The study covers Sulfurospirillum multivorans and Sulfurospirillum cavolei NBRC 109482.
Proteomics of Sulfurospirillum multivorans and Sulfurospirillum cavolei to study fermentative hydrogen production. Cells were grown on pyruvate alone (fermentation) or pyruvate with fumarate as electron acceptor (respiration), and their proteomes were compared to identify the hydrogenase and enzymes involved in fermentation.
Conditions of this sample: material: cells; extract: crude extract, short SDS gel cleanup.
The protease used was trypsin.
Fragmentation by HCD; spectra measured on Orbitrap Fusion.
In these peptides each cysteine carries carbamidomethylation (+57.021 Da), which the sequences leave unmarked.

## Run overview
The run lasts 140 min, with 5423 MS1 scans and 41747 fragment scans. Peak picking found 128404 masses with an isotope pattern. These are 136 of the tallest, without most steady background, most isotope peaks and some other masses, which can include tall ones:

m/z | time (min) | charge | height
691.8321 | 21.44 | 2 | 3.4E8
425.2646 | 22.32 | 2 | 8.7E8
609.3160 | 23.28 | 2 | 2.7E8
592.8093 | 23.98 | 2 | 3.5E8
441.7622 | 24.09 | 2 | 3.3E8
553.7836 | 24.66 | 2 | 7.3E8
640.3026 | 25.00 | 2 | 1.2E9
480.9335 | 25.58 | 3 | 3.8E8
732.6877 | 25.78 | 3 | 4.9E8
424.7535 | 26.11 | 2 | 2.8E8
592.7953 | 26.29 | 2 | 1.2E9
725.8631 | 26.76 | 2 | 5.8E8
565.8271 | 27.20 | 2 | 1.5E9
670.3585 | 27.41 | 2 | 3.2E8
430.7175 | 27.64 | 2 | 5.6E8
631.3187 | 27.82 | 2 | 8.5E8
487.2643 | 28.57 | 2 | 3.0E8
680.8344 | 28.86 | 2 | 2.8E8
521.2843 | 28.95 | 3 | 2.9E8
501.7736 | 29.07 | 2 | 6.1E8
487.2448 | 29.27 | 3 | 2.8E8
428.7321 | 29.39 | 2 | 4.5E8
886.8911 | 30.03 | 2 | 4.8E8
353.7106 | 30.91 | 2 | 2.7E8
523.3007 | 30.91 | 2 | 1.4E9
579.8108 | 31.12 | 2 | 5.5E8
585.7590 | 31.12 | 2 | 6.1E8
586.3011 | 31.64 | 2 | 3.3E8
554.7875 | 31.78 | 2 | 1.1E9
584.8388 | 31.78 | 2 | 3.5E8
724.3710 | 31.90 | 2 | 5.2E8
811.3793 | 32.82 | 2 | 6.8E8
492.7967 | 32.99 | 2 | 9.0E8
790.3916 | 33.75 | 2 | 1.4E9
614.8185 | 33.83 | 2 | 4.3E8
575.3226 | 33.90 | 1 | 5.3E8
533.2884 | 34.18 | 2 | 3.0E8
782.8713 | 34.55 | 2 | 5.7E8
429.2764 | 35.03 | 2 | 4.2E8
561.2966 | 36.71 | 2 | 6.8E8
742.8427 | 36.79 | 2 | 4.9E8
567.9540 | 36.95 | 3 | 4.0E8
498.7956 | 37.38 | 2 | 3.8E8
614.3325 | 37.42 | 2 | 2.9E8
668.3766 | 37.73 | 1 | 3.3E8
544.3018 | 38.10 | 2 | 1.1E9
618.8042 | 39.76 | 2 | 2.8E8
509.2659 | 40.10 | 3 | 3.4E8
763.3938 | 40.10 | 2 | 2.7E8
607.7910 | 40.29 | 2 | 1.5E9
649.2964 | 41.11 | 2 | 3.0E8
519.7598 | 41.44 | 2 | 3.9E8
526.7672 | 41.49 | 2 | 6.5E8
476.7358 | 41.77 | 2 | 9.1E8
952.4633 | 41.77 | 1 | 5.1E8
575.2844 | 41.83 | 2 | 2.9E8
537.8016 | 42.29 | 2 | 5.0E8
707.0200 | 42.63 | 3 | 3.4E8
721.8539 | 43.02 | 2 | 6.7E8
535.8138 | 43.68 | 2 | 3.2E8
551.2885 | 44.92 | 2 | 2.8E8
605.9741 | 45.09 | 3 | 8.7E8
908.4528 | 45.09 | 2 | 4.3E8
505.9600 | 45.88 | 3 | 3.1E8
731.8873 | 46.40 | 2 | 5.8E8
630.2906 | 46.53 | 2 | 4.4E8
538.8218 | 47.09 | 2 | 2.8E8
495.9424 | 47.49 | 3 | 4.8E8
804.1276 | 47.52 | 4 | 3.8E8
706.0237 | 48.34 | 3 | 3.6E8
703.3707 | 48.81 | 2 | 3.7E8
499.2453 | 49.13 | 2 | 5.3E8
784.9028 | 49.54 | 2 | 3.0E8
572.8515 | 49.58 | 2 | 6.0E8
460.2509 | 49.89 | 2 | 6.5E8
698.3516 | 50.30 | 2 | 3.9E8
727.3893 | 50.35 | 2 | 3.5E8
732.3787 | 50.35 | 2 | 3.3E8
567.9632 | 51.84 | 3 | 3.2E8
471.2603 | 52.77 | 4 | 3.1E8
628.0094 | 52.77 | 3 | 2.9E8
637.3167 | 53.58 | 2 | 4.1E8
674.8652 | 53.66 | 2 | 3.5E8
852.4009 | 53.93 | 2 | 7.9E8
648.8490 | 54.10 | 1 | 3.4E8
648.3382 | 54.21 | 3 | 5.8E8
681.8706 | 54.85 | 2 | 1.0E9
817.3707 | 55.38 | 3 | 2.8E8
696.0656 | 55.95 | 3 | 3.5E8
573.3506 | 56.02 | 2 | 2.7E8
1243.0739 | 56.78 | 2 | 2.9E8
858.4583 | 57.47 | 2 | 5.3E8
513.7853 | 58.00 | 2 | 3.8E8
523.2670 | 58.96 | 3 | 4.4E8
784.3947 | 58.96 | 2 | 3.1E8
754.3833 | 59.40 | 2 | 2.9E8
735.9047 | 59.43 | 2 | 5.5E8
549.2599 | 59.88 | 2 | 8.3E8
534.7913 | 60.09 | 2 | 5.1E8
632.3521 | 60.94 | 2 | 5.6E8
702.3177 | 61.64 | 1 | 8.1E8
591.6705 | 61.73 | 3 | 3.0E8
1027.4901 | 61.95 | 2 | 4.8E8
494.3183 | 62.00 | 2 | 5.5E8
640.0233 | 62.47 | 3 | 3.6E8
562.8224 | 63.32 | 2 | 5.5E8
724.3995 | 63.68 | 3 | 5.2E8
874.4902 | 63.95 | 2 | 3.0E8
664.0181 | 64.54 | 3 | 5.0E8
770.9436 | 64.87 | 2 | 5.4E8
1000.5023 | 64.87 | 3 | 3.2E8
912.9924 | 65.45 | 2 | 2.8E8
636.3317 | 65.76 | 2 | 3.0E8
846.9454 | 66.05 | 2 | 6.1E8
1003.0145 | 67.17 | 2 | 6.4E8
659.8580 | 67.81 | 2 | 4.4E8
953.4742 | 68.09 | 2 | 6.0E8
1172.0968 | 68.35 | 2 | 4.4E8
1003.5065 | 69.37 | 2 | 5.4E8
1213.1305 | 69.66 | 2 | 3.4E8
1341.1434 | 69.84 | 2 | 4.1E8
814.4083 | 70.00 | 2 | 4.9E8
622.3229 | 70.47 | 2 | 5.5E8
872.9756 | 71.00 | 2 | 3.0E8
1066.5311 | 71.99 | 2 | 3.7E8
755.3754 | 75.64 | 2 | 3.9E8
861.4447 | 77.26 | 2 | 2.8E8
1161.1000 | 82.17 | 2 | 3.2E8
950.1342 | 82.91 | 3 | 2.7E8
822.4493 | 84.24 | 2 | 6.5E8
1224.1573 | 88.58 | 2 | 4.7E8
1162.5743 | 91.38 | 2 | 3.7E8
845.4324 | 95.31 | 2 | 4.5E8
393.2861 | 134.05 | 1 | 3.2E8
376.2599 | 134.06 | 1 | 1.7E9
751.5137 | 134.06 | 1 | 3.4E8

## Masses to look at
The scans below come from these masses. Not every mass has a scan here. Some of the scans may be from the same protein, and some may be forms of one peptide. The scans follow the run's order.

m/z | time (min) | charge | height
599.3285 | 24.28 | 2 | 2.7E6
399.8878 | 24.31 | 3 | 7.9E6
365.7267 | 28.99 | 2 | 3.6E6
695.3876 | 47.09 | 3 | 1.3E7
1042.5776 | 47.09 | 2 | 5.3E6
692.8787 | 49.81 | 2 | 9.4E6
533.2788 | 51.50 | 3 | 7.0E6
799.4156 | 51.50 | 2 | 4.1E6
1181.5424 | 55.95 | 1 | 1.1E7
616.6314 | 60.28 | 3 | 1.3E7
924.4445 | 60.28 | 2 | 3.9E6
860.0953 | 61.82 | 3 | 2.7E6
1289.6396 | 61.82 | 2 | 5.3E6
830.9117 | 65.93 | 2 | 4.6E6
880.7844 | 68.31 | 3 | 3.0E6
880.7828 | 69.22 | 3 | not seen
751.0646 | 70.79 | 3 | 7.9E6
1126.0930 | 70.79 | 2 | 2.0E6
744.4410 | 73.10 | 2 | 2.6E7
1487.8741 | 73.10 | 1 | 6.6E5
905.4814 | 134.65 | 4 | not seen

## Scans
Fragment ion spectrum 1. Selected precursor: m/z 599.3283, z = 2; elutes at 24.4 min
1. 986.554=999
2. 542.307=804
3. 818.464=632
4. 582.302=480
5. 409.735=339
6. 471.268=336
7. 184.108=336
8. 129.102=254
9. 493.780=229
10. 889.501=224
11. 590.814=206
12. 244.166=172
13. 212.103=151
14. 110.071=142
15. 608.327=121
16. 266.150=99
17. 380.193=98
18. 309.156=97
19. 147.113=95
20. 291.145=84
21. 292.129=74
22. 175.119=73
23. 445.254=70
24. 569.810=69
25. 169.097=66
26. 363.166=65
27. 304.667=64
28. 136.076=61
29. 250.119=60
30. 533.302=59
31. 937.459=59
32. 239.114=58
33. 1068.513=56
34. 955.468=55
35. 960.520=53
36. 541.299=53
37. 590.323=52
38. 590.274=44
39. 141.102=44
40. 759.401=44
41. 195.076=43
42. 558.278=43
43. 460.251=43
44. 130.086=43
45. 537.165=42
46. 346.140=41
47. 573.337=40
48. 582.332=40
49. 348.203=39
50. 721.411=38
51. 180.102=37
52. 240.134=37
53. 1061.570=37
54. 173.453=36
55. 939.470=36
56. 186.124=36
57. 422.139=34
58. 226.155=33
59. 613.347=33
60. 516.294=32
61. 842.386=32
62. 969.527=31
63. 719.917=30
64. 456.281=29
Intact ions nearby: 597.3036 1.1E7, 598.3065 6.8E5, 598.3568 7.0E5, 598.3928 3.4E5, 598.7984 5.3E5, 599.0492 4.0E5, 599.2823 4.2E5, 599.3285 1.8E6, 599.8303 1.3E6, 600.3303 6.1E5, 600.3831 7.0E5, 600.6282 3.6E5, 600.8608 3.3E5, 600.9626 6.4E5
Fragment matches: 110.071 [H immonium], 141.102 [int. PA-CO], 169.097 [int. PA], 175.119 [y1], 184.108 [a2], 195.076 [b2-NH3], 212.103 [b2], 266.150 [int. PPA], 291.145 [b3-H2O], 292.129 [b3-NH3], 304.667 [y6(2+)], 309.156 [b3], 348.203 [int. PLH], 363.166 [b4-NH3], 380.193 [b4], 409.735 [y8(2+)], 445.254 [y9(2+)], 471.268 [y5], 493.780 [y10(2+)], 516.294 [int. PAPLH], 542.307 [y11(2+)], 590.814 [prec-NH3(2+)], 608.327 [y6], 613.347 [int. PPAPLH], 721.411 [y7], 818.464 [y8], 889.501 [y9], 969.527 [y10-NH3], 986.554 [y10]
Match: NPPAPLHPGAAR
Probability: 0.99

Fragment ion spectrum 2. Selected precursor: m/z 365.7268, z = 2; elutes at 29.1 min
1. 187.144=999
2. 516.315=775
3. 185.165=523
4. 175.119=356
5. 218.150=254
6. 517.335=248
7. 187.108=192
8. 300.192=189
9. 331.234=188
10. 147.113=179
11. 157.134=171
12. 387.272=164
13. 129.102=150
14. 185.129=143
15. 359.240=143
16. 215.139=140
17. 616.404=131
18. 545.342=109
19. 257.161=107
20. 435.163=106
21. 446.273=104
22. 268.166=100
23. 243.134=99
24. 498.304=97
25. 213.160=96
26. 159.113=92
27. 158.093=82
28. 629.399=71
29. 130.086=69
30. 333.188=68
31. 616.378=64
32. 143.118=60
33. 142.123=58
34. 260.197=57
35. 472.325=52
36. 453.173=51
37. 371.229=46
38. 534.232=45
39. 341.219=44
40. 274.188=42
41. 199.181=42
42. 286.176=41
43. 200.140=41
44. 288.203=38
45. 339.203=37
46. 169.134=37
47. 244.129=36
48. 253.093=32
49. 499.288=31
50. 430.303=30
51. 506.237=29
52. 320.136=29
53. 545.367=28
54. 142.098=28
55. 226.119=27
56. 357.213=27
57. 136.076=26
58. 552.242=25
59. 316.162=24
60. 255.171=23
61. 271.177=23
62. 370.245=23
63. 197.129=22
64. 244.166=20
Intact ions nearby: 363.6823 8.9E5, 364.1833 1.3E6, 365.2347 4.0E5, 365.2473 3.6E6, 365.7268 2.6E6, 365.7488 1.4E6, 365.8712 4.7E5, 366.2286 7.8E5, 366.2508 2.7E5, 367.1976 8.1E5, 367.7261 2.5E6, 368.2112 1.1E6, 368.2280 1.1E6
Fragment matches: none made
Match: no confident match
Seems to contain ions of: LVSVLAK [z=2] - 147.113 [y1], 213.160 [b2], 218.150 [y2], 300.192 [b3], 331.234 [y3], 430.303 [y4], 517.335 [y5], 616.404 [y6]

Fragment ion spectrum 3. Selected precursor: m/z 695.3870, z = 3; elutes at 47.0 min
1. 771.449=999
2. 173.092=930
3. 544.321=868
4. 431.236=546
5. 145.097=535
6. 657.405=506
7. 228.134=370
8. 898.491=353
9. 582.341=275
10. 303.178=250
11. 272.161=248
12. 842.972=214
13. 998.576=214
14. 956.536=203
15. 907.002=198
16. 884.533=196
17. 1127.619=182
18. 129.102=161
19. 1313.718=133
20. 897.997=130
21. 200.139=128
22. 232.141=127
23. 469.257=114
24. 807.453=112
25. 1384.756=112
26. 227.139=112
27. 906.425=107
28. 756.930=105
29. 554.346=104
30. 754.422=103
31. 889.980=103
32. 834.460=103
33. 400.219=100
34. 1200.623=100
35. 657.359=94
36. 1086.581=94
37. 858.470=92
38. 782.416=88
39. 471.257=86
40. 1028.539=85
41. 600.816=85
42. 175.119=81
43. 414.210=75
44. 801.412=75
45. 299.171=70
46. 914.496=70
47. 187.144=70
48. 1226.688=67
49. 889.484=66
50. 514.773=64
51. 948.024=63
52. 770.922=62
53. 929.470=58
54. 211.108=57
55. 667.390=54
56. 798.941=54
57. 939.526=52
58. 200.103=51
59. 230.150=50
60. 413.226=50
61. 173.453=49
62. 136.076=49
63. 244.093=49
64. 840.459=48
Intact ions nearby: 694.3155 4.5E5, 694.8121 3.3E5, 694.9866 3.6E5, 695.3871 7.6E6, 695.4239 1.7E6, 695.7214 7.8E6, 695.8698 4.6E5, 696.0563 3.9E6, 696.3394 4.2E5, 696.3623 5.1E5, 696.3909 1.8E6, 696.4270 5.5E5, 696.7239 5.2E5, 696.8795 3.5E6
Fragment matches: 145.097 [a2], 173.092 [b2], 175.119 [y1], 200.103 [int. QA], 200.139 [int. KA], 228.134 [int. VQ], 230.150 [int. TK], 232.141 [y2], 244.093 [int. EN], 272.161 [b3], 299.171 [int. AVQ], 303.178 [y3], 400.219 [b4], 413.226 [y4-H2O], 414.210 [y4-NH3], 431.236 [y4], 471.257 [b5], 544.321 [y5], 600.816 [b12(2+)], 657.359 [b13(2+)], 657.405 [y6], 756.930 [y14(2+)], 770.922 [b15(2+)], 798.941 [y15-NH3(2+)], 807.453 [y15(2+)], 834.460 [y16-NH3(2+)], 840.459 [b9-H2O], 842.972 [y16(2+)], 858.470 [b9], 884.533 [y8], 897.997 [y17-H2O(2+)], 898.491 [y17-NH3(2+)], 907.002 [y17(2+)], 939.526 [b10-H2O], 948.024 [y18-NH3(2+)], 956.536 [y18(2+)], 998.576 [y9], 1086.581 [b11], 1127.619 [y10], 1200.623 [b12], 1226.688 [y11], 1313.718 [b13], 1384.756 [y13]
Match: TAVQATKASVENLNLLQAGR
Probability: 0.99

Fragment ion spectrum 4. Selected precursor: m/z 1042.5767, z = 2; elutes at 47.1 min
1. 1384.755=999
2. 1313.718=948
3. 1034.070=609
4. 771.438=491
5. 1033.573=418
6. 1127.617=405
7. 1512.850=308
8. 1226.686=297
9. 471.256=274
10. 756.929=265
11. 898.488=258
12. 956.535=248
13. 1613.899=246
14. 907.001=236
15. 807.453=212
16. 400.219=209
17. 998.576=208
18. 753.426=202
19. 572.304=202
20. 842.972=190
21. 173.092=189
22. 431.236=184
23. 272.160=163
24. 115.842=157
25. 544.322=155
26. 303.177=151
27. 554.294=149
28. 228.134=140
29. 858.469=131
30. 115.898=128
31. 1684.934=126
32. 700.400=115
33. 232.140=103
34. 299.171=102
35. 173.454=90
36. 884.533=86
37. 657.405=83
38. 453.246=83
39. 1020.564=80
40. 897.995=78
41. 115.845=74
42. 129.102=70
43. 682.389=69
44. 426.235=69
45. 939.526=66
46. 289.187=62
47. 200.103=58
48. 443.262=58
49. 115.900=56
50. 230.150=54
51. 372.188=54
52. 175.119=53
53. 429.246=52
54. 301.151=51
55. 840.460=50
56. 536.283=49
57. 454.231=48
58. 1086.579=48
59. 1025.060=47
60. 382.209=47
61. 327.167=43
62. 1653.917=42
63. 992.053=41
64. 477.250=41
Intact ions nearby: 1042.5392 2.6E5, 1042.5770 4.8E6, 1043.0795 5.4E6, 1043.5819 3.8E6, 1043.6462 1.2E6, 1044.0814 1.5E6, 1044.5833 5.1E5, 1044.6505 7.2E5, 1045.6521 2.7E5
The same neutral mass as scan 3, at another charge and at about the same time. Recurring here: that scan's y10, y11, y13, y14(2+), y15(2+), y16(2+), y17(2+) and y18(2+).
Fragment matches: 173.092 [b2], 175.119 [y1], 200.103 [int. QA], 228.134 [int. VQ], 230.150 [int. TK], 232.140 [y2], 272.160 [b3], 299.171 [int. AVQ], 301.151 [int. QAT], 303.177 [y3], 382.209 [b4-H2O], 400.219 [b4], 429.246 [int. QATK], 431.236 [y4], 443.262 [a5], 453.246 [b5-H2O], 454.231 [b5-NH3], 471.256 [b5], 544.322 [y5], 554.294 [b6-H2O], 572.304 [b6], 657.405 [y6], 682.389 [b7-H2O], 700.400 [b7], 753.426 [b8-H2O], 756.929 [y14(2+)], 771.438 [b8], 807.453 [y15(2+)], 840.460 [b9-H2O], 842.972 [y16(2+)], 858.469 [b9], 884.533 [y8], 897.995 [y17-H2O(2+)], 898.488 [y17-NH3(2+)], 907.001 [y17(2+)], 939.526 [b10-H2O], 956.535 [y18(2+)], 992.053 [y19(2+)], 998.576 [y9], 1033.573 [prec-H2O(2+)], 1034.070 [prec-NH3(2+)], 1086.579 [b11], 1127.617 [y10], 1226.686 [y11], 1313.718 [b13], 1384.755 [y13], 1512.850 [y14], 1613.899 [y15], 1653.917 [b16], 1684.934 [y16]
Match: TAVQATKASVENLNLLQAGR
Probability: 0.99

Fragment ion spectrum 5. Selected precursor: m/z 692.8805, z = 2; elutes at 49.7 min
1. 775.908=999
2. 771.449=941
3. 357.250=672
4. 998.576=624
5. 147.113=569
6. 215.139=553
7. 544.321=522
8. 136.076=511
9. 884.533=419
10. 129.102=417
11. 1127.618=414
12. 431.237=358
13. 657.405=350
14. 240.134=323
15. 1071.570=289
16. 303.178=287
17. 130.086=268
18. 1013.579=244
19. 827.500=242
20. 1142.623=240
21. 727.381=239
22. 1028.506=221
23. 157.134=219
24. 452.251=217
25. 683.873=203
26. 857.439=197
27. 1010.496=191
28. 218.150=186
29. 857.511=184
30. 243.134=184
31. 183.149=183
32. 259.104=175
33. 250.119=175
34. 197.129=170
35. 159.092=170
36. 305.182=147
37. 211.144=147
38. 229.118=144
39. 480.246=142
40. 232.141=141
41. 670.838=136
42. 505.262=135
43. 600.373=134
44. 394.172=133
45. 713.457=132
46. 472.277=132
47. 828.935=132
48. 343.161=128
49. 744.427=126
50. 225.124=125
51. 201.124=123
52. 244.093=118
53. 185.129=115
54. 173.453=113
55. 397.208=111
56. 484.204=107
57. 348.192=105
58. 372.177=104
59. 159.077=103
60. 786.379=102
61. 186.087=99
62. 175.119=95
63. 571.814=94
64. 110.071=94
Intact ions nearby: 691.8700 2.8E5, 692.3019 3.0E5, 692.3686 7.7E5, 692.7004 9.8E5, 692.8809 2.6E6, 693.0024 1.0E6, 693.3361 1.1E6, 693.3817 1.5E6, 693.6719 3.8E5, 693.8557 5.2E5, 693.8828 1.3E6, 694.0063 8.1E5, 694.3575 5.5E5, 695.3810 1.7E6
Relative to scan 4, this peptide measures about 699.39 Da lighter. Shared peaks include scan 4's y2, y3, y4, y5, y6, y8, y9 and y10. Shifted by that mass: that scan's b9 to 159.077 (b2 here).
Fragment matches: 159.077 [b2], 175.119 [y1], 232.141 [y2], 240.134 [b3-H2O], 303.178 [y3], 343.161 [int. VEN], 431.237 [y4], 484.204 [b5-NH3], 544.321 [y5], 657.405 [y6], 683.873 [prec-H2O(2+)], 771.449 [y7], 884.533 [y8], 998.576 [y9], 1127.618 [y10]
Match: ASVENLNLLQAGR
Probability: 0.99

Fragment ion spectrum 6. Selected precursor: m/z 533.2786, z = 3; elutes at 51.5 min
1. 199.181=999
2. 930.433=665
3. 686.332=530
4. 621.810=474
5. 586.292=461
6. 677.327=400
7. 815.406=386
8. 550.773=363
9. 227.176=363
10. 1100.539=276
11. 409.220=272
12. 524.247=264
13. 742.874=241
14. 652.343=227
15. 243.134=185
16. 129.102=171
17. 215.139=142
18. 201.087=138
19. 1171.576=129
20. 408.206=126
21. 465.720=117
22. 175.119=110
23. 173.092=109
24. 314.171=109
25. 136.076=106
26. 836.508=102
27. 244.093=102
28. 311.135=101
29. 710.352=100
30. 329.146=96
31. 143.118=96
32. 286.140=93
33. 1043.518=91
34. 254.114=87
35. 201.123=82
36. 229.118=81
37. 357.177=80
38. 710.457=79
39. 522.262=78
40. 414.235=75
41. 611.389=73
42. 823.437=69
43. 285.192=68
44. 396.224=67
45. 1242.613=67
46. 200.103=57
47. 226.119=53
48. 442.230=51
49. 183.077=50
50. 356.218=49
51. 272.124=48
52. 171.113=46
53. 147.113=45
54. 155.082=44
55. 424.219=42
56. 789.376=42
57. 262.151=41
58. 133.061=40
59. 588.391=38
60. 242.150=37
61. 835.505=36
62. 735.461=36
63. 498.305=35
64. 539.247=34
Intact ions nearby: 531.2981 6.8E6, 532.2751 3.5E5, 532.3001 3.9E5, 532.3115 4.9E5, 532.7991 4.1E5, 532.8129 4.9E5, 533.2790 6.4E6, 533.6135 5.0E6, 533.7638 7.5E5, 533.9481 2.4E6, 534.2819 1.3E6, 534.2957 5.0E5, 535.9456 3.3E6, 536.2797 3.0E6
Fragment matches: 136.076 [Y immonium], 143.118 [int. GI-CO], 171.113 [int. GI], 173.092 [int. EA-CO], 175.119 [y1], 183.077 [int. EA-H2O], 199.181 [a2], 200.103 [int. AAG], 201.087 [int. EA], 201.123 [int. ID-CO], 215.139 [int. LE-CO], 227.176 [b2], 229.118 [int. ID], 242.150 [int. AGI], 243.134 [int. LE], 254.114 [y4-NH3(2+)], 262.151 [y2], 272.124 [int. EAA], 286.140 [int. GID], 314.171 [int. LEA], 329.146 [int. EAAG], 356.218 [b3], 357.177 [int. AGID], 408.206 [y6(2+)], 409.220 [y3], 465.720 [y7(2+)], 522.262 [y8(2+)], 524.247 [y4], 550.773 [y9(2+)], 586.292 [y10(2+)], 621.810 [y11(2+)], 652.343 [y5], 677.327 [y12-H2O(2+)], 686.332 [y12(2+)], 742.874 [y13(2+)], 815.406 [y6], 930.433 [y7], 1043.518 [y8], 1100.539 [y9], 1171.576 [y10], 1242.613 [y11]
Match: ILEAAGIDYKDFSR
Probability: 0.99

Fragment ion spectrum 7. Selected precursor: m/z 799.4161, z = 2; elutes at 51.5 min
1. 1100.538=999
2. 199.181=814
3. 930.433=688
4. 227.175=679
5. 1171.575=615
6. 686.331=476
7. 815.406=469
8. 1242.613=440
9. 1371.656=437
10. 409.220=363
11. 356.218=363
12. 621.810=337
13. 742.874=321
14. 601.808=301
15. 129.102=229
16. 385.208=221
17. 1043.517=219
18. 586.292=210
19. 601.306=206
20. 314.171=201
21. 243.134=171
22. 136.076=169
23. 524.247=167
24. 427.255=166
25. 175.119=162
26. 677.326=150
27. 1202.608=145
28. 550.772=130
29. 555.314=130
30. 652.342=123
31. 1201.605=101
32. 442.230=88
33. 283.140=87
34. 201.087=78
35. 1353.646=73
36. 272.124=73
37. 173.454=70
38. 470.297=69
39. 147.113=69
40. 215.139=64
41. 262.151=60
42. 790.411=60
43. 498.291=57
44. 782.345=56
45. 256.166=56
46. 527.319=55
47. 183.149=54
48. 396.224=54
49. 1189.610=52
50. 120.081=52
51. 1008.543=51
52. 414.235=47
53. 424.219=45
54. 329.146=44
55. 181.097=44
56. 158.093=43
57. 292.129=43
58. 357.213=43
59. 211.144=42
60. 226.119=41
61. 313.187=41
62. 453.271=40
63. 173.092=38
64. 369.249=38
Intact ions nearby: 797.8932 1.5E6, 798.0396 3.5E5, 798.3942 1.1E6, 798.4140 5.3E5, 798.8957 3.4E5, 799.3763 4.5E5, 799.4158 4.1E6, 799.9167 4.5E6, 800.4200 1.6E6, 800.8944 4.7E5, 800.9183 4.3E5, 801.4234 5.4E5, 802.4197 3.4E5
Same neutral mass as scan 6, in a different charge state and at about the same time. The peaks in common include that scan's y9, y9(2+), y10, y10(2+), y11, y11(2+), y12(2+) and y13(2+).
Fragment matches: 120.081 [F immonium], 136.076 [Y immonium], 158.093 [y1-NH3], 173.092 [int. EA-CO], 175.119 [y1], 199.181 [a2], 201.087 [int. EA], 215.139 [int. LE-CO], 227.175 [b2], 243.134 [int. LE], 262.151 [y2], 272.124 [int. EAA], 313.187 [int. AAGI], 314.171 [int. LEA], 329.146 [int. EAAG], 356.218 [b3], 385.208 [int. LEAA], 409.220 [y3], 427.255 [b4], 470.297 [a5], 498.291 [b5], 524.247 [y4], 527.319 [a6], 550.772 [y9(2+)], 555.314 [b6], 586.292 [y10(2+)], 621.810 [y11(2+)], 652.342 [y5], 677.326 [y12-H2O(2+)], 686.331 [y12(2+)], 742.874 [y13(2+)], 790.411 [prec-H2O(2+)], 815.406 [y6], 930.433 [y7], 1043.517 [y8], 1100.538 [y9], 1171.575 [y10], 1189.610 [b11], 1242.613 [y11], 1353.646 [y12-H2O], 1371.656 [y12]
Match: ILEAAGIDYKDFSR
Probability: 0.99

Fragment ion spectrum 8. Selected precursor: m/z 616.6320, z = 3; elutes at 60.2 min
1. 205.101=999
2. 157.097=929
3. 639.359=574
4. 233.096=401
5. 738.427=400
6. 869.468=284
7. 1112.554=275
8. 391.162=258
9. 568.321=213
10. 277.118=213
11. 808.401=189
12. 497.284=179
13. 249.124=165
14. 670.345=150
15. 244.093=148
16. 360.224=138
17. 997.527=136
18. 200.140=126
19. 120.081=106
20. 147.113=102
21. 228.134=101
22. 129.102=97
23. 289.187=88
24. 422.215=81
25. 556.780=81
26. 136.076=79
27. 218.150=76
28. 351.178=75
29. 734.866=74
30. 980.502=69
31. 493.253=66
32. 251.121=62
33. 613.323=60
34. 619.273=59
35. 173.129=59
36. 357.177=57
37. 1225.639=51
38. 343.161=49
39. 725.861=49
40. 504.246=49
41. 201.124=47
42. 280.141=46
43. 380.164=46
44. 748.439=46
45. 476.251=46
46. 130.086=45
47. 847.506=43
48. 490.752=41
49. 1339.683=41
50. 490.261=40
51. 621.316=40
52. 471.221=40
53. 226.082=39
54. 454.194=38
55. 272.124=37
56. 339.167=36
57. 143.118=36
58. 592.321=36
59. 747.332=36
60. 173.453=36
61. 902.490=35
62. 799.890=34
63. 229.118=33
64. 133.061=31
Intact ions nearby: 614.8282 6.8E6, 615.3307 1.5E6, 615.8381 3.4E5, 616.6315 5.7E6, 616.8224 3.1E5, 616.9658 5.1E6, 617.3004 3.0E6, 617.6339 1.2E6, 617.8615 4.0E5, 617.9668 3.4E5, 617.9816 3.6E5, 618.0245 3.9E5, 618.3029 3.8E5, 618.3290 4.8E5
Fragment matches: 120.081 [F immonium], 129.102 [y1-H2O], 130.086 [y1-NH3], 147.113 [y1], 200.140 [y2-H2O], 201.124 [y2-NH3], 205.101 [a2], 218.150 [y2], 226.082 [int. EN-H2O], 228.134 [int. NL], 229.118 [int. LD], 233.096 [b2], 244.093 [int. EN], 249.124 [int. FE-CO], 277.118 [int. FE], 280.141 [int. AAH], 289.187 [y3], 339.167 [int. ENL-H2O], 343.161 [int. NLD], 351.178 [int. AAHA], 357.177 [int. ENL], 360.224 [y4], 380.164 [b3], 391.162 [int. FEN], 471.221 [int. NLDQ], 490.752 [y10-NH3(2+)], 497.284 [y5], 504.246 [int. FENL], 556.780 [y11(2+)], 568.321 [y6], 613.323 [y12(2+)], 639.359 [y7], 670.345 [y13(2+)], 725.861 [y14-H2O(2+)], 734.866 [y14(2+)], 738.427 [y8], 799.890 [y15-NH3(2+)], 808.401 [y15(2+)], 869.468 [y9], 980.502 [y10-NH3], 997.527 [y10], 1112.554 [y11], 1225.639 [y12], 1339.683 [y13]
Match: TMFENLDQMVAAHAAAK
Probability: 0.99

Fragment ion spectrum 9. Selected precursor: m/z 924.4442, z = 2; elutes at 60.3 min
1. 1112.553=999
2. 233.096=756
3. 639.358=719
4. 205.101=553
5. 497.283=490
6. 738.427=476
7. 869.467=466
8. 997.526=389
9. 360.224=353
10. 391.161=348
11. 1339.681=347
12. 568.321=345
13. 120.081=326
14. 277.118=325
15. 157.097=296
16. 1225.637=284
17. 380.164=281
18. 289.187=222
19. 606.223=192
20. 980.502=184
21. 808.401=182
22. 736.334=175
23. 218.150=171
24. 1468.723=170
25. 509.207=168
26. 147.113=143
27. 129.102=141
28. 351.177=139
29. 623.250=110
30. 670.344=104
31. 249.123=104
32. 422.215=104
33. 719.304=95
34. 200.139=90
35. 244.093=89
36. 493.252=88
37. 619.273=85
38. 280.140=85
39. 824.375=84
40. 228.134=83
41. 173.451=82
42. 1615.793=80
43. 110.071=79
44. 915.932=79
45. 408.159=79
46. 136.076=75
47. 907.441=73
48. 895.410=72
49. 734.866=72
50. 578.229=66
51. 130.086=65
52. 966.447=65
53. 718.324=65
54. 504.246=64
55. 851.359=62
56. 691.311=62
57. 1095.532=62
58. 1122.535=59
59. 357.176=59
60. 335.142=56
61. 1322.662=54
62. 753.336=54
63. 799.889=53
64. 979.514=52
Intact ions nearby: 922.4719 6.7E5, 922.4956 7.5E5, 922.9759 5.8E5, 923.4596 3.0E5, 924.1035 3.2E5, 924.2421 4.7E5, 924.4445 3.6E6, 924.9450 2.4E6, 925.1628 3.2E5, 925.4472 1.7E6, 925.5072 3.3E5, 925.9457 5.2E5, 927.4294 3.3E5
The same neutral mass as scan 8, in a different charge state and at about the same time. The peaks in common include that scan's y9, y10, y11, y12, y13, y13(2+), y14(2+) and y15(2+).
Fragment matches: 110.071 [H immonium], 120.081 [F immonium], 129.102 [y1-H2O], 130.086 [y1-NH3], 147.113 [y1], 200.139 [y2-H2O], 205.101 [a2], 218.150 [y2], 228.134 [int. NL], 233.096 [b2], 244.093 [int. EN], 249.123 [int. FE-CO], 277.118 [int. FE], 280.140 [int. AAH], 289.187 [y3], 351.177 [int. AAHA], 357.176 [int. ENL], 360.224 [y4], 380.164 [b3], 391.161 [int. FEN], 408.159 [int. MFE], 497.283 [y5], 504.246 [int. FENL], 509.207 [b4], 568.321 [y6], 606.223 [b5-NH3], 623.250 [b5], 639.358 [y7], 670.344 [y13(2+)], 718.324 [b6-H2O], 719.304 [b6-NH3], 734.866 [y14(2+)], 736.334 [b6], 738.427 [y8], 799.889 [y15-NH3(2+)], 808.401 [y15(2+)], 851.359 [b7], 869.467 [y9], 915.932 [prec-NH3(2+)], 980.502 [y10-NH3], 997.526 [y10], 1095.532 [y11-NH3], 1112.553 [y11], 1225.637 [y12], 1322.662 [y13-NH3], 1339.681 [y13], 1468.723 [y14], 1615.793 [y15]
Match: TMFENLDQMVAAHAAAK
Probability: 0.99

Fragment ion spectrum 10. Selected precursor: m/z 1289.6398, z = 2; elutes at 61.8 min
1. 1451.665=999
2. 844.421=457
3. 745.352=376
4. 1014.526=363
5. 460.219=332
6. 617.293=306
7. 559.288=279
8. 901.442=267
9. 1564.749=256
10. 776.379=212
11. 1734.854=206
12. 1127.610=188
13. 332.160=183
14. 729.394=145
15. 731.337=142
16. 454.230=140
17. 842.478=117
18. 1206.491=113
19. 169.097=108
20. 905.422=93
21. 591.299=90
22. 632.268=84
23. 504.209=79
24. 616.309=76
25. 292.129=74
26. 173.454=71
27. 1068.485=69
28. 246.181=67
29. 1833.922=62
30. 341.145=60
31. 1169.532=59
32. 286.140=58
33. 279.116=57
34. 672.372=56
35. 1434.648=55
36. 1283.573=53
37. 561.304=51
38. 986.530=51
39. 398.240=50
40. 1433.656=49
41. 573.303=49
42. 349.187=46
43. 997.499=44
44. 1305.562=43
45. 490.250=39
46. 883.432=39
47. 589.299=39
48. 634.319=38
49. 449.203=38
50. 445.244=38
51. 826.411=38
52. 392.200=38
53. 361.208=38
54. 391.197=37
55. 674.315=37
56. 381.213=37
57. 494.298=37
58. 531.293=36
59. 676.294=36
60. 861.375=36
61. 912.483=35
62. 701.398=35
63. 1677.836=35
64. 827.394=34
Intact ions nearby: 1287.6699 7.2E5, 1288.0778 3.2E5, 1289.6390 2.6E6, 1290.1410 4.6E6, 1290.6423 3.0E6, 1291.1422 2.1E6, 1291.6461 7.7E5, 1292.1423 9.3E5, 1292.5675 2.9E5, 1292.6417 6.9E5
Fragment matches: 169.097 [int. PA], 246.181 [y2], 286.140 [b3], 292.129 [int. YQ], 332.160 [int. PAY], 341.145 [int. GDPA], 361.208 [y3], 391.197 [int. YQV], 398.240 [int. QVGI], 454.230 [b5], 460.219 [int. PAYQ], 490.250 [y4], 559.288 [int. PAYQV], 589.299 [a6], 591.299 [y5], 616.309 [int. PAYQVG], 617.293 [b6], 676.294 [int. PANTYE], 745.352 [b7], 776.379 [y7], 826.411 [b8-H2O], 827.394 [b8-NH3], 844.421 [b8], 883.432 [b9-H2O], 901.442 [b9], 905.422 [y8], 986.530 [a10], 997.499 [b10-NH3], 1014.526 [b10], 1068.485 [y9], 1127.610 [b11], 1169.532 [y10], 1283.573 [y11], 1433.656 [y13-H2O], 1434.648 [y13-NH3], 1451.665 [y13], 1564.749 [y14], 1677.836 [y15], 1734.854 [y16], 1833.922 [y17]
Match: IGDPAYQVGIIPANTYEGQTEDVK
Probability: 0.99

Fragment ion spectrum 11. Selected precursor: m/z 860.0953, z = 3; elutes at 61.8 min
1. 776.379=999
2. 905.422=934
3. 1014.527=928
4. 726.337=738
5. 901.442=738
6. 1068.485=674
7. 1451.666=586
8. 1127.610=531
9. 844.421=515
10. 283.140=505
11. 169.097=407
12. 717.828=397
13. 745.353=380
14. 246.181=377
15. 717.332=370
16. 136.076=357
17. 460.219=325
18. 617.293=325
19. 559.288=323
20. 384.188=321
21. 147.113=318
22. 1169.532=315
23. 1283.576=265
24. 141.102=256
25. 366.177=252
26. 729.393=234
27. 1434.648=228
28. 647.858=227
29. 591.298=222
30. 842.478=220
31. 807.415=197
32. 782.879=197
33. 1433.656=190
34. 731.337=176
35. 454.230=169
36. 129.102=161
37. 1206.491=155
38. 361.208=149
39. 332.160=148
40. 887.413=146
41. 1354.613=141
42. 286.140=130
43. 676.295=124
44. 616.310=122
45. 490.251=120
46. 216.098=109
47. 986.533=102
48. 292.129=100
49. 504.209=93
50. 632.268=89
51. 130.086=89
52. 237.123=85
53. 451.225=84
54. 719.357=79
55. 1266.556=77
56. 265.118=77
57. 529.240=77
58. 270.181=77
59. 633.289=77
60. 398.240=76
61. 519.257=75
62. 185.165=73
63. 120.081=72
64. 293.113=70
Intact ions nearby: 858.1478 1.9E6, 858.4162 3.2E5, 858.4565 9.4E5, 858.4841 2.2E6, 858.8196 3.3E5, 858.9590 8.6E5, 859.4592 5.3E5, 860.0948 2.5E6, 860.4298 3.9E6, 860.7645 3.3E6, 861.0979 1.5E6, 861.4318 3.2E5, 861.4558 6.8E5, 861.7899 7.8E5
The same neutral mass as scan 10, at another charge and at about the same time. The peaks in common include scan 10's y4, y5, y7, y8, y9, y10, y11 and y13.
Fragment matches: 129.102 [y1-H2O], 130.086 [y1-NH3], 136.076 [Y immonium], 141.102 [int. PA-CO], 147.113 [y1], 169.097 [int. PA], 216.098 [int. NT], 237.123 [int. TY-CO], 246.181 [y2], 265.118 [int. TY], 270.181 [int. VGI], 283.140 [int. PAN], 286.140 [b3], 292.129 [int. YQ], 293.113 [int. YE], 332.160 [int. PAY], 361.208 [y3], 384.188 [int. PANT], 398.240 [int. QVGI], 454.230 [b5], 460.219 [int. PAYQ], 490.251 [y4], 559.288 [int. PAYQV], 591.298 [y5], 616.310 [int. PAYQVG], 617.293 [b6], 633.289 [y11-H2O(2+)], 676.295 [int. PANTYE], 717.332 [y13-H2O(2+)], 717.828 [y13-NH3(2+)], 719.357 [y6], 726.337 [y13(2+)], 745.353 [b7], 776.379 [y7], 782.879 [y14(2+)], 844.421 [b8], 887.413 [y8-H2O], 901.442 [b9], 905.422 [y8], 986.533 [a10], 1014.527 [b10], 1068.485 [y9], 1127.610 [b11], 1169.532 [y10], 1266.556 [y11-NH3], 1283.576 [y11], 1354.613 [y12], 1433.656 [y13-H2O], 1434.648 [y13-NH3], 1451.666 [y13]
Match: IGDPAYQVGIIPANTYEGQTEDVK
Probability: 0.99

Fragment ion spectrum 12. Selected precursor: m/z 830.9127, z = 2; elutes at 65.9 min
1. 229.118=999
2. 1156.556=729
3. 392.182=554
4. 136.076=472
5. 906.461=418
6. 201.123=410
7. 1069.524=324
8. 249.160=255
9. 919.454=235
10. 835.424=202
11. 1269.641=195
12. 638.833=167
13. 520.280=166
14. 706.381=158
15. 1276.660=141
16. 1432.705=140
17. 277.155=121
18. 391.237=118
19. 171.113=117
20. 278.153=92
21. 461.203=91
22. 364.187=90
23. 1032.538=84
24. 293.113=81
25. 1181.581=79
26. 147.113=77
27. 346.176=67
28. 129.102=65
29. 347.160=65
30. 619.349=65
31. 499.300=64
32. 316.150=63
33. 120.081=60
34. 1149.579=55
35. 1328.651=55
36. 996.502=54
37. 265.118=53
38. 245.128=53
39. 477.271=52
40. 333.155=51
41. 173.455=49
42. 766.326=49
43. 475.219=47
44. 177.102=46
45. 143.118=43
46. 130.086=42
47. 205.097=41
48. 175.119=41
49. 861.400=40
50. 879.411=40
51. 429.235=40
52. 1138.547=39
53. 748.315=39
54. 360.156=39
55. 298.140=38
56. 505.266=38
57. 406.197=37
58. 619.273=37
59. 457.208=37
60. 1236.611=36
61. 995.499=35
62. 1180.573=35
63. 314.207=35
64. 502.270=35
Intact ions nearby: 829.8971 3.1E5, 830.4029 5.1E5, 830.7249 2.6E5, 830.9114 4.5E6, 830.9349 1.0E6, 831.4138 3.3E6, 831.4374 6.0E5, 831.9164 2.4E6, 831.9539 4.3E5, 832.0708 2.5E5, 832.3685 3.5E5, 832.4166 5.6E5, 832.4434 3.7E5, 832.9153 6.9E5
Fragment matches: 129.102 [y1-H2O], 130.086 [y1-NH3], 136.076 [Y immonium], 147.113 [y1], 201.123 [a2], 229.118 [b2], 249.160 [int. YL-CO], 265.118 [int. EY-CO], 277.155 [int. YL], 278.153 [y2], 293.113 [int. EY], 298.140 [int. ESV-H2O], 316.150 [int. ESV], 364.187 [a3], 391.237 [y3], 392.182 [b3], 406.197 [int. EYL], 429.235 [int. SVEL], 477.271 [a4], 502.270 [y4-H2O], 505.266 [b4], 520.280 [y4], 619.349 [y5], 706.381 [y6], 835.424 [y7], 906.461 [y8], 1069.524 [y9], 1138.547 [y10-H2O], 1156.556 [y10], 1269.641 [y11], 1432.705 [y12]
Match: VEYLSYAESVELMK
Probability: 0.99

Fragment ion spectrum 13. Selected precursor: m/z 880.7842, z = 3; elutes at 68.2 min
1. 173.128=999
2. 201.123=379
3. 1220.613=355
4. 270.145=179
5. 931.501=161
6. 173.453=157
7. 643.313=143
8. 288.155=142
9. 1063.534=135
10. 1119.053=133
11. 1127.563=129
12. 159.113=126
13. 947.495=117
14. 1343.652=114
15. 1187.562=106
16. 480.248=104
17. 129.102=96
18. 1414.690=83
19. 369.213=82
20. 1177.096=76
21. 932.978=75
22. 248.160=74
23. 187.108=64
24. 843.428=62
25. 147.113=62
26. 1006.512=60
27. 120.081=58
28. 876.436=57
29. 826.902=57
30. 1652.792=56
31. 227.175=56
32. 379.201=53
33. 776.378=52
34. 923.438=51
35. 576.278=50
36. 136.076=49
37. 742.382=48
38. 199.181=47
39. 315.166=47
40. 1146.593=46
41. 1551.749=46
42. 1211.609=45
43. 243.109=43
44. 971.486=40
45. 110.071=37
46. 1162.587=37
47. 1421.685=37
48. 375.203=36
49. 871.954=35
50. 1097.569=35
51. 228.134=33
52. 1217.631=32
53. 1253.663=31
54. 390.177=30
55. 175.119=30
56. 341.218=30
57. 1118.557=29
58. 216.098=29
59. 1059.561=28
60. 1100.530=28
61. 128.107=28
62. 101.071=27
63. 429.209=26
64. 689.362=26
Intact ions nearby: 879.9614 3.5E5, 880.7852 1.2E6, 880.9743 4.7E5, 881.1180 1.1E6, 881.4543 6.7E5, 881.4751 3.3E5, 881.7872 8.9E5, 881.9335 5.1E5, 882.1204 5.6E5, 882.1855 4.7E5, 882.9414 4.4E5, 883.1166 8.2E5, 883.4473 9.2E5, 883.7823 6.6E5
Fragment matches: 101.071 [Q immonium], 110.071 [H immonium], 120.081 [F immonium], 129.102 [y1-H2O], 136.076 [Y immonium], 147.113 [y1], 159.113 [int. VS-CO], 173.128 [a2], 187.108 [int. VS], 201.123 [b2], 228.134 [int. VQ], 243.109 [int. QN], 248.160 [y2], 270.145 [b3-H2O], 288.155 [b3], 315.166 [int. SVQ], 369.213 [b4-H2O], 375.203 [int. NFL], 379.201 [y3], 390.177 [int. QNF], 429.209 [int. SVQN], 480.248 [y4], 643.313 [y5], 742.382 [y6], 826.902 [y15(2+)], 843.428 [y7], 876.436 [y16(2+)], 932.978 [y17(2+)], 971.486 [y8], 1006.512 [y18(2+)], 1063.534 [y19(2+)], 1100.530 [y9], 1118.557 [y20-H2O(2+)], 1119.053 [y20-NH3(2+)], 1127.563 [y20(2+)], 1177.096 [y21(2+)], 1187.562 [y10], 1211.609 [y22-H2O(2+)], 1220.613 [y22(2+)], 1343.652 [y12], 1414.690 [y13], 1551.749 [y14], 1652.792 [y15]
Match: TVSVQNFLVTHAGVSEQTVYTMTK
Probability: 0.99

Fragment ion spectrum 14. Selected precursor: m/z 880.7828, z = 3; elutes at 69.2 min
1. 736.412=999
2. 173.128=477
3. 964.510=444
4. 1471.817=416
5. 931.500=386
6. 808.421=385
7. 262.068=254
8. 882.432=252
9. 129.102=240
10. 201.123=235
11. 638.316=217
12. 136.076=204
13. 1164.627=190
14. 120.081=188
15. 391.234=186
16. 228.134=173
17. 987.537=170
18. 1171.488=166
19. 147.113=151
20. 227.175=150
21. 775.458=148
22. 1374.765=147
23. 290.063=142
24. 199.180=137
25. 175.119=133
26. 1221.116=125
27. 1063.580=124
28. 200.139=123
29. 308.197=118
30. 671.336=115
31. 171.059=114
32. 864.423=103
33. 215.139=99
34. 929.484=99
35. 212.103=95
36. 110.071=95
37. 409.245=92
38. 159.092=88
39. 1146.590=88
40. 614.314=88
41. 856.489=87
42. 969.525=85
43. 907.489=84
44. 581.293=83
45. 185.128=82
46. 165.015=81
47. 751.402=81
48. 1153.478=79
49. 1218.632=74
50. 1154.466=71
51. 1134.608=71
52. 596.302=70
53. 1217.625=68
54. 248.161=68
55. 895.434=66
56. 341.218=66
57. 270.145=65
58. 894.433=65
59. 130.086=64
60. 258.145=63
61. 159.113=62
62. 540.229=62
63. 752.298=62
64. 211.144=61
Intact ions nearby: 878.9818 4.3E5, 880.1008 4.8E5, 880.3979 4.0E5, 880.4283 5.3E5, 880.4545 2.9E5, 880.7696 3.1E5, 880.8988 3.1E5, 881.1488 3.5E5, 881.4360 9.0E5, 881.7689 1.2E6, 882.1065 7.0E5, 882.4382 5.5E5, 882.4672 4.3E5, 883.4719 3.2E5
The same precursor as scan 13. Recurring here: scan 13's b2, y1 and y2.
Fragment matches: 110.071 [H immonium], 120.081 [F immonium], 129.102 [y1-H2O], 130.086 [y1-NH3], 136.076 [Y immonium], 147.113 [y1], 173.128 [a2], 201.123 [b2], 248.161 [y2], 270.145 [b3-H2O]
Match: TVSVQNFLVTHAGVSEQTVYTMTK
Probability: 0.60
Alternatives: LNFSHGTHEYHASTLAKIREAEK as its M+1 isotope 0.10; something unlisted 0.30
Different peptides fit this precursor.

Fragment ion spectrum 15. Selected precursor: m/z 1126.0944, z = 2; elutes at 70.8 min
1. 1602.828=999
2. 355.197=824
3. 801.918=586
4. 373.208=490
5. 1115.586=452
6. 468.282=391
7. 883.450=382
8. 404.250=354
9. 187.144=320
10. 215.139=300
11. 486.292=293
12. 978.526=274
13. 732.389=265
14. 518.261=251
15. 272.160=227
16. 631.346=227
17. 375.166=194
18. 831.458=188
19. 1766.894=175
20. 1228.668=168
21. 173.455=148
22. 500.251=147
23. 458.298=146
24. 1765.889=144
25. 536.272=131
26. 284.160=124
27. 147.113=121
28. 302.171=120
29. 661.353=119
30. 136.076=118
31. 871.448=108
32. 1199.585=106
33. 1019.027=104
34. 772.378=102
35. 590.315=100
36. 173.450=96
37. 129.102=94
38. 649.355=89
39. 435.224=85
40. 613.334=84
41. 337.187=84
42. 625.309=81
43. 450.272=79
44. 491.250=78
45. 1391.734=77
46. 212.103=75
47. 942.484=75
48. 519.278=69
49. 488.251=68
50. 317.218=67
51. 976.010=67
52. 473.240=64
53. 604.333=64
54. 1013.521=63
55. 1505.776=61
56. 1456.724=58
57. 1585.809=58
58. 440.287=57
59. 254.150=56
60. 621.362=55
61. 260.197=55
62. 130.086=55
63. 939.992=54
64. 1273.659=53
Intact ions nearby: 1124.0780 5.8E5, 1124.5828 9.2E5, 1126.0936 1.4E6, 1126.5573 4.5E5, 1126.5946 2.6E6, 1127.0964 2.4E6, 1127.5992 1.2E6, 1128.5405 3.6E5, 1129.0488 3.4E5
Fragment matches: 129.102 [y1-H2O], 130.086 [y1-NH3], 136.076 [Y immonium], 147.113 [y1], 187.144 [a2], 212.103 [int. PN], 215.139 [b2], 254.150 [int. ISA-H2O], 260.197 [y2], 272.160 [int. ISA], 284.160 [b3-H2O], 302.171 [b3], 317.218 [y3], 355.197 [b4-H2O], 373.208 [b4], 375.166 [int. YPN], 404.250 [y4], 435.224 [int. SALY], 458.298 [a5], 468.282 [b5-H2O], 486.292 [b5], 488.251 [int. LYPN], 519.278 [y5], 590.315 [y6], 621.362 [a6], 625.309 [int. PNYIH], 631.346 [b6-H2O], 649.355 [b6], 661.353 [y7], 732.389 [y8], 772.378 [int. PNYIHF], 801.918 [y15(2+)], 831.458 [y9], 883.450 [y16(2+)], 939.992 [y17(2+)], 978.526 [y10], 1019.027 [y19(2+)], 1115.586 [y11], 1228.668 [y12], 1273.659 [b11], 1391.734 [y13], 1505.776 [y14], 1585.809 [y15-NH3], 1602.828 [y15], 1765.889 [y16], 1766.894 [y16 iso1]
Match: TISALYPNYIHFVAAADSGIK
Probability: 0.99

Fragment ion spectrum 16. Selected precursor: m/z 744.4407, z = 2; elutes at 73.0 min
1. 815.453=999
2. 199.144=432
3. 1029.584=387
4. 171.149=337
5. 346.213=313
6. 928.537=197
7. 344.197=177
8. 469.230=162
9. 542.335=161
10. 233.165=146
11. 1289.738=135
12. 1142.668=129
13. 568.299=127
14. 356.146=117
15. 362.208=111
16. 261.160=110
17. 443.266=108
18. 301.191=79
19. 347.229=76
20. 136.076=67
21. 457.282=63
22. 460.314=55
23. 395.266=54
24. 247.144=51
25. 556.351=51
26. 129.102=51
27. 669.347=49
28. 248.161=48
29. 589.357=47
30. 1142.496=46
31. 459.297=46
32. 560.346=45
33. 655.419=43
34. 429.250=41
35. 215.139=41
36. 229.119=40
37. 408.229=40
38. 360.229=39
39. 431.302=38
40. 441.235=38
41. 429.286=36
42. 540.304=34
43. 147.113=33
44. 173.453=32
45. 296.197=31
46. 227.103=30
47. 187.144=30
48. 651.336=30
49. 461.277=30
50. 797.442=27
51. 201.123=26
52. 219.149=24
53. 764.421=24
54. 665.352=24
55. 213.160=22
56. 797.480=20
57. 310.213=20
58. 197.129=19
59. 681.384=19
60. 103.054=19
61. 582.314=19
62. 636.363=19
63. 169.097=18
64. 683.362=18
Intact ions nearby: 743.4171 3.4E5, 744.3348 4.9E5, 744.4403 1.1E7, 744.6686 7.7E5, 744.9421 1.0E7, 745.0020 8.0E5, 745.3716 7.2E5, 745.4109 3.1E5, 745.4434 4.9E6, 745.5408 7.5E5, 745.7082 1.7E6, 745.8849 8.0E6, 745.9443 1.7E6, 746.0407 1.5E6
Fragment matches: 129.102 [y1-H2O], 147.113 [y1], 171.149 [a2], 187.144 [int. LT-CO], 197.129 [int. LT-H2O], 199.144 [b2], 201.123 [int. VT], 213.160 [int. IV], 215.139 [int. LT], 219.149 [int. VF-CO], 227.103 [int. PE], 233.165 [int. FL-CO], 247.144 [int. VF], 248.161 [y2], 261.160 [int. FL], 344.197 [int. FLT-H2O], 346.213 [b3], 347.229 [y3], 356.146 [int. PEE], 360.229 [int. VFL], 362.208 [int. FLT], 408.229 [y7(2+)], 431.302 [a4], 441.235 [int. TIPE], 459.297 [b4], 460.314 [y4], 461.277 [int. VFLT], 469.230 [int. IPEE], 542.335 [b5-H2O], 560.346 [b5], 568.299 [int. PEEIV], 589.357 [y5], 636.363 [y11-H2O(2+)], 655.419 [b6-H2O], 669.347 [int. PEEIVT], 797.442 [y7-H2O], 815.453 [y7], 928.537 [y8], 1029.584 [y9], 1142.668 [y10], 1289.738 [y11]
Match: VVFLTIPEEIVTK
Probability: 0.99

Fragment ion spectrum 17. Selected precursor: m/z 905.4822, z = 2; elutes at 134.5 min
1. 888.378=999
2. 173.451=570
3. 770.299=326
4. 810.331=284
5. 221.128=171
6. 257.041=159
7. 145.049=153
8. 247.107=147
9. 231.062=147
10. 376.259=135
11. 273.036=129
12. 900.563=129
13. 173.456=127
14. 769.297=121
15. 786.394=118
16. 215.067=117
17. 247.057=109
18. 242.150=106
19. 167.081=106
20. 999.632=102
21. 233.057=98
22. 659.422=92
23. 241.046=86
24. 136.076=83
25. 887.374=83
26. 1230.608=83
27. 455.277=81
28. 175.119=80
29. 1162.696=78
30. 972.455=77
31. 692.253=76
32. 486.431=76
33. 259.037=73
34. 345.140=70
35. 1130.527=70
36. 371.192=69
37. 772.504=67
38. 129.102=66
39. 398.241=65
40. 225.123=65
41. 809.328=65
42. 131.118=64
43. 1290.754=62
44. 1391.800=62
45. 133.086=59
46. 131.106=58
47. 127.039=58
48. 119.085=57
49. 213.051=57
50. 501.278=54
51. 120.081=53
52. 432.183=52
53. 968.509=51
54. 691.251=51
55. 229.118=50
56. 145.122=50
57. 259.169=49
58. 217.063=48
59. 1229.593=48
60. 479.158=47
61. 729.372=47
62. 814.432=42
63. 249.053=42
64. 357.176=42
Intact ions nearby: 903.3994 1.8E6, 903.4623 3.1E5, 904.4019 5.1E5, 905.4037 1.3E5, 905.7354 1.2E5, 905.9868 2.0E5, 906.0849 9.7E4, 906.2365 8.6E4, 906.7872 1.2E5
Fragment matches: none made
Match: no confident match
Seems to contain ions of: LQEVTGRPFVTAGDLVEATQDTGAYVQISGVLKR [z=4] - 175.119 [y1], 242.150 [b2], 371.192 [b3], 659.422 [y6], 772.504 [y7], 900.563 [y8], 999.632 [y9], 1162.696 [y10], 1290.754 [y12], 1391.800 [y13]

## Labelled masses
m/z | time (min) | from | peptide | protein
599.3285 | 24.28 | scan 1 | NPPAPLHPGAAR | TRAP transporter solute receptor (A0AA86DXN7)
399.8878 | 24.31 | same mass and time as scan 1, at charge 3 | NPPAPLHPGAAR | TRAP transporter solute receptor (A0AA86DXN7)
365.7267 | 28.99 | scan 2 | unassigned | -
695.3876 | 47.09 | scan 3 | TAVQATKASVENLNLLQAGR | TRAP transporter solute receptor (A0AA86DXN7)
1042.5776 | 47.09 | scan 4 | TAVQATKASVENLNLLQAGR | TRAP transporter solute receptor (A0AA86DXN7)
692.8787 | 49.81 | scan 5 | ASVENLNLLQAGR | TRAP transporter solute receptor (A0AA86DXN7)
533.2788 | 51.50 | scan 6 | ILEAAGIDYKDFSR | TRAP transporter solute receptor (A0AA86DXN7)
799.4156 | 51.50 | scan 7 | ILEAAGIDYKDFSR | TRAP transporter solute receptor (A0AA86DXN7)
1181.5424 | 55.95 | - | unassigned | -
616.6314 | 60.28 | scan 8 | TMFENLDQMVAAHAAAK | TRAP transporter solute receptor (A0AA86DXN7)
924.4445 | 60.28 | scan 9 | TMFENLDQMVAAHAAAK | TRAP transporter solute receptor (A0AA86DXN7)
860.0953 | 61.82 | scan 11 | IGDPAYQVGIIPANTYEGQTEDVK | TRAP transporter solute receptor (A0AA86DXN7)
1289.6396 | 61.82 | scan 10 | IGDPAYQVGIIPANTYEGQTEDVK | TRAP transporter solute receptor (A0AA86DXN7)
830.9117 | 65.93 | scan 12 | VEYLSYAESVELMK | TRAP transporter solute receptor (A0AA86DXN7)
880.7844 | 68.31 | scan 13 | TVSVQNFLVTHAGVSEQTVYTMTK | TRAP transporter solute receptor (A0AA86DXN7)
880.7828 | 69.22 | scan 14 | TVSVQNFLVTHAGVSEQTVYTMTK (uncertain) | TRAP transporter solute receptor (A0AA86DXN7), if the peptide is right
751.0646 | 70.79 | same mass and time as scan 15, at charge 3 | TISALYPNYIHFVAAADSGIK | TRAP transporter solute receptor (A0AA86DXN7)
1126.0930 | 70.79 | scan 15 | TISALYPNYIHFVAAADSGIK | TRAP transporter solute receptor (A0AA86DXN7)
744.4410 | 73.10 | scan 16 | VVFLTIPEEIVTK | TRAP transporter solute receptor (A0AA86DXN7)
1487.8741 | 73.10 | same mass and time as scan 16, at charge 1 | VVFLTIPEEIVTK | TRAP transporter solute receptor (A0AA86DXN7)
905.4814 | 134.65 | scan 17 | unassigned | -

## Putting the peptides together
- Scans 1, 3, 4, 5, 6, 7, 8, 9, 10, 11, 12, 13, 15 and 16: 10 peptides of TRAP transporter solute receptor (SMUL_0981, A0AA86DXN7). These scans cover residues 55-74, 106-126, 152-179, 206-283 and 293-304 of its 313 residues. Scan 14 may belong here too.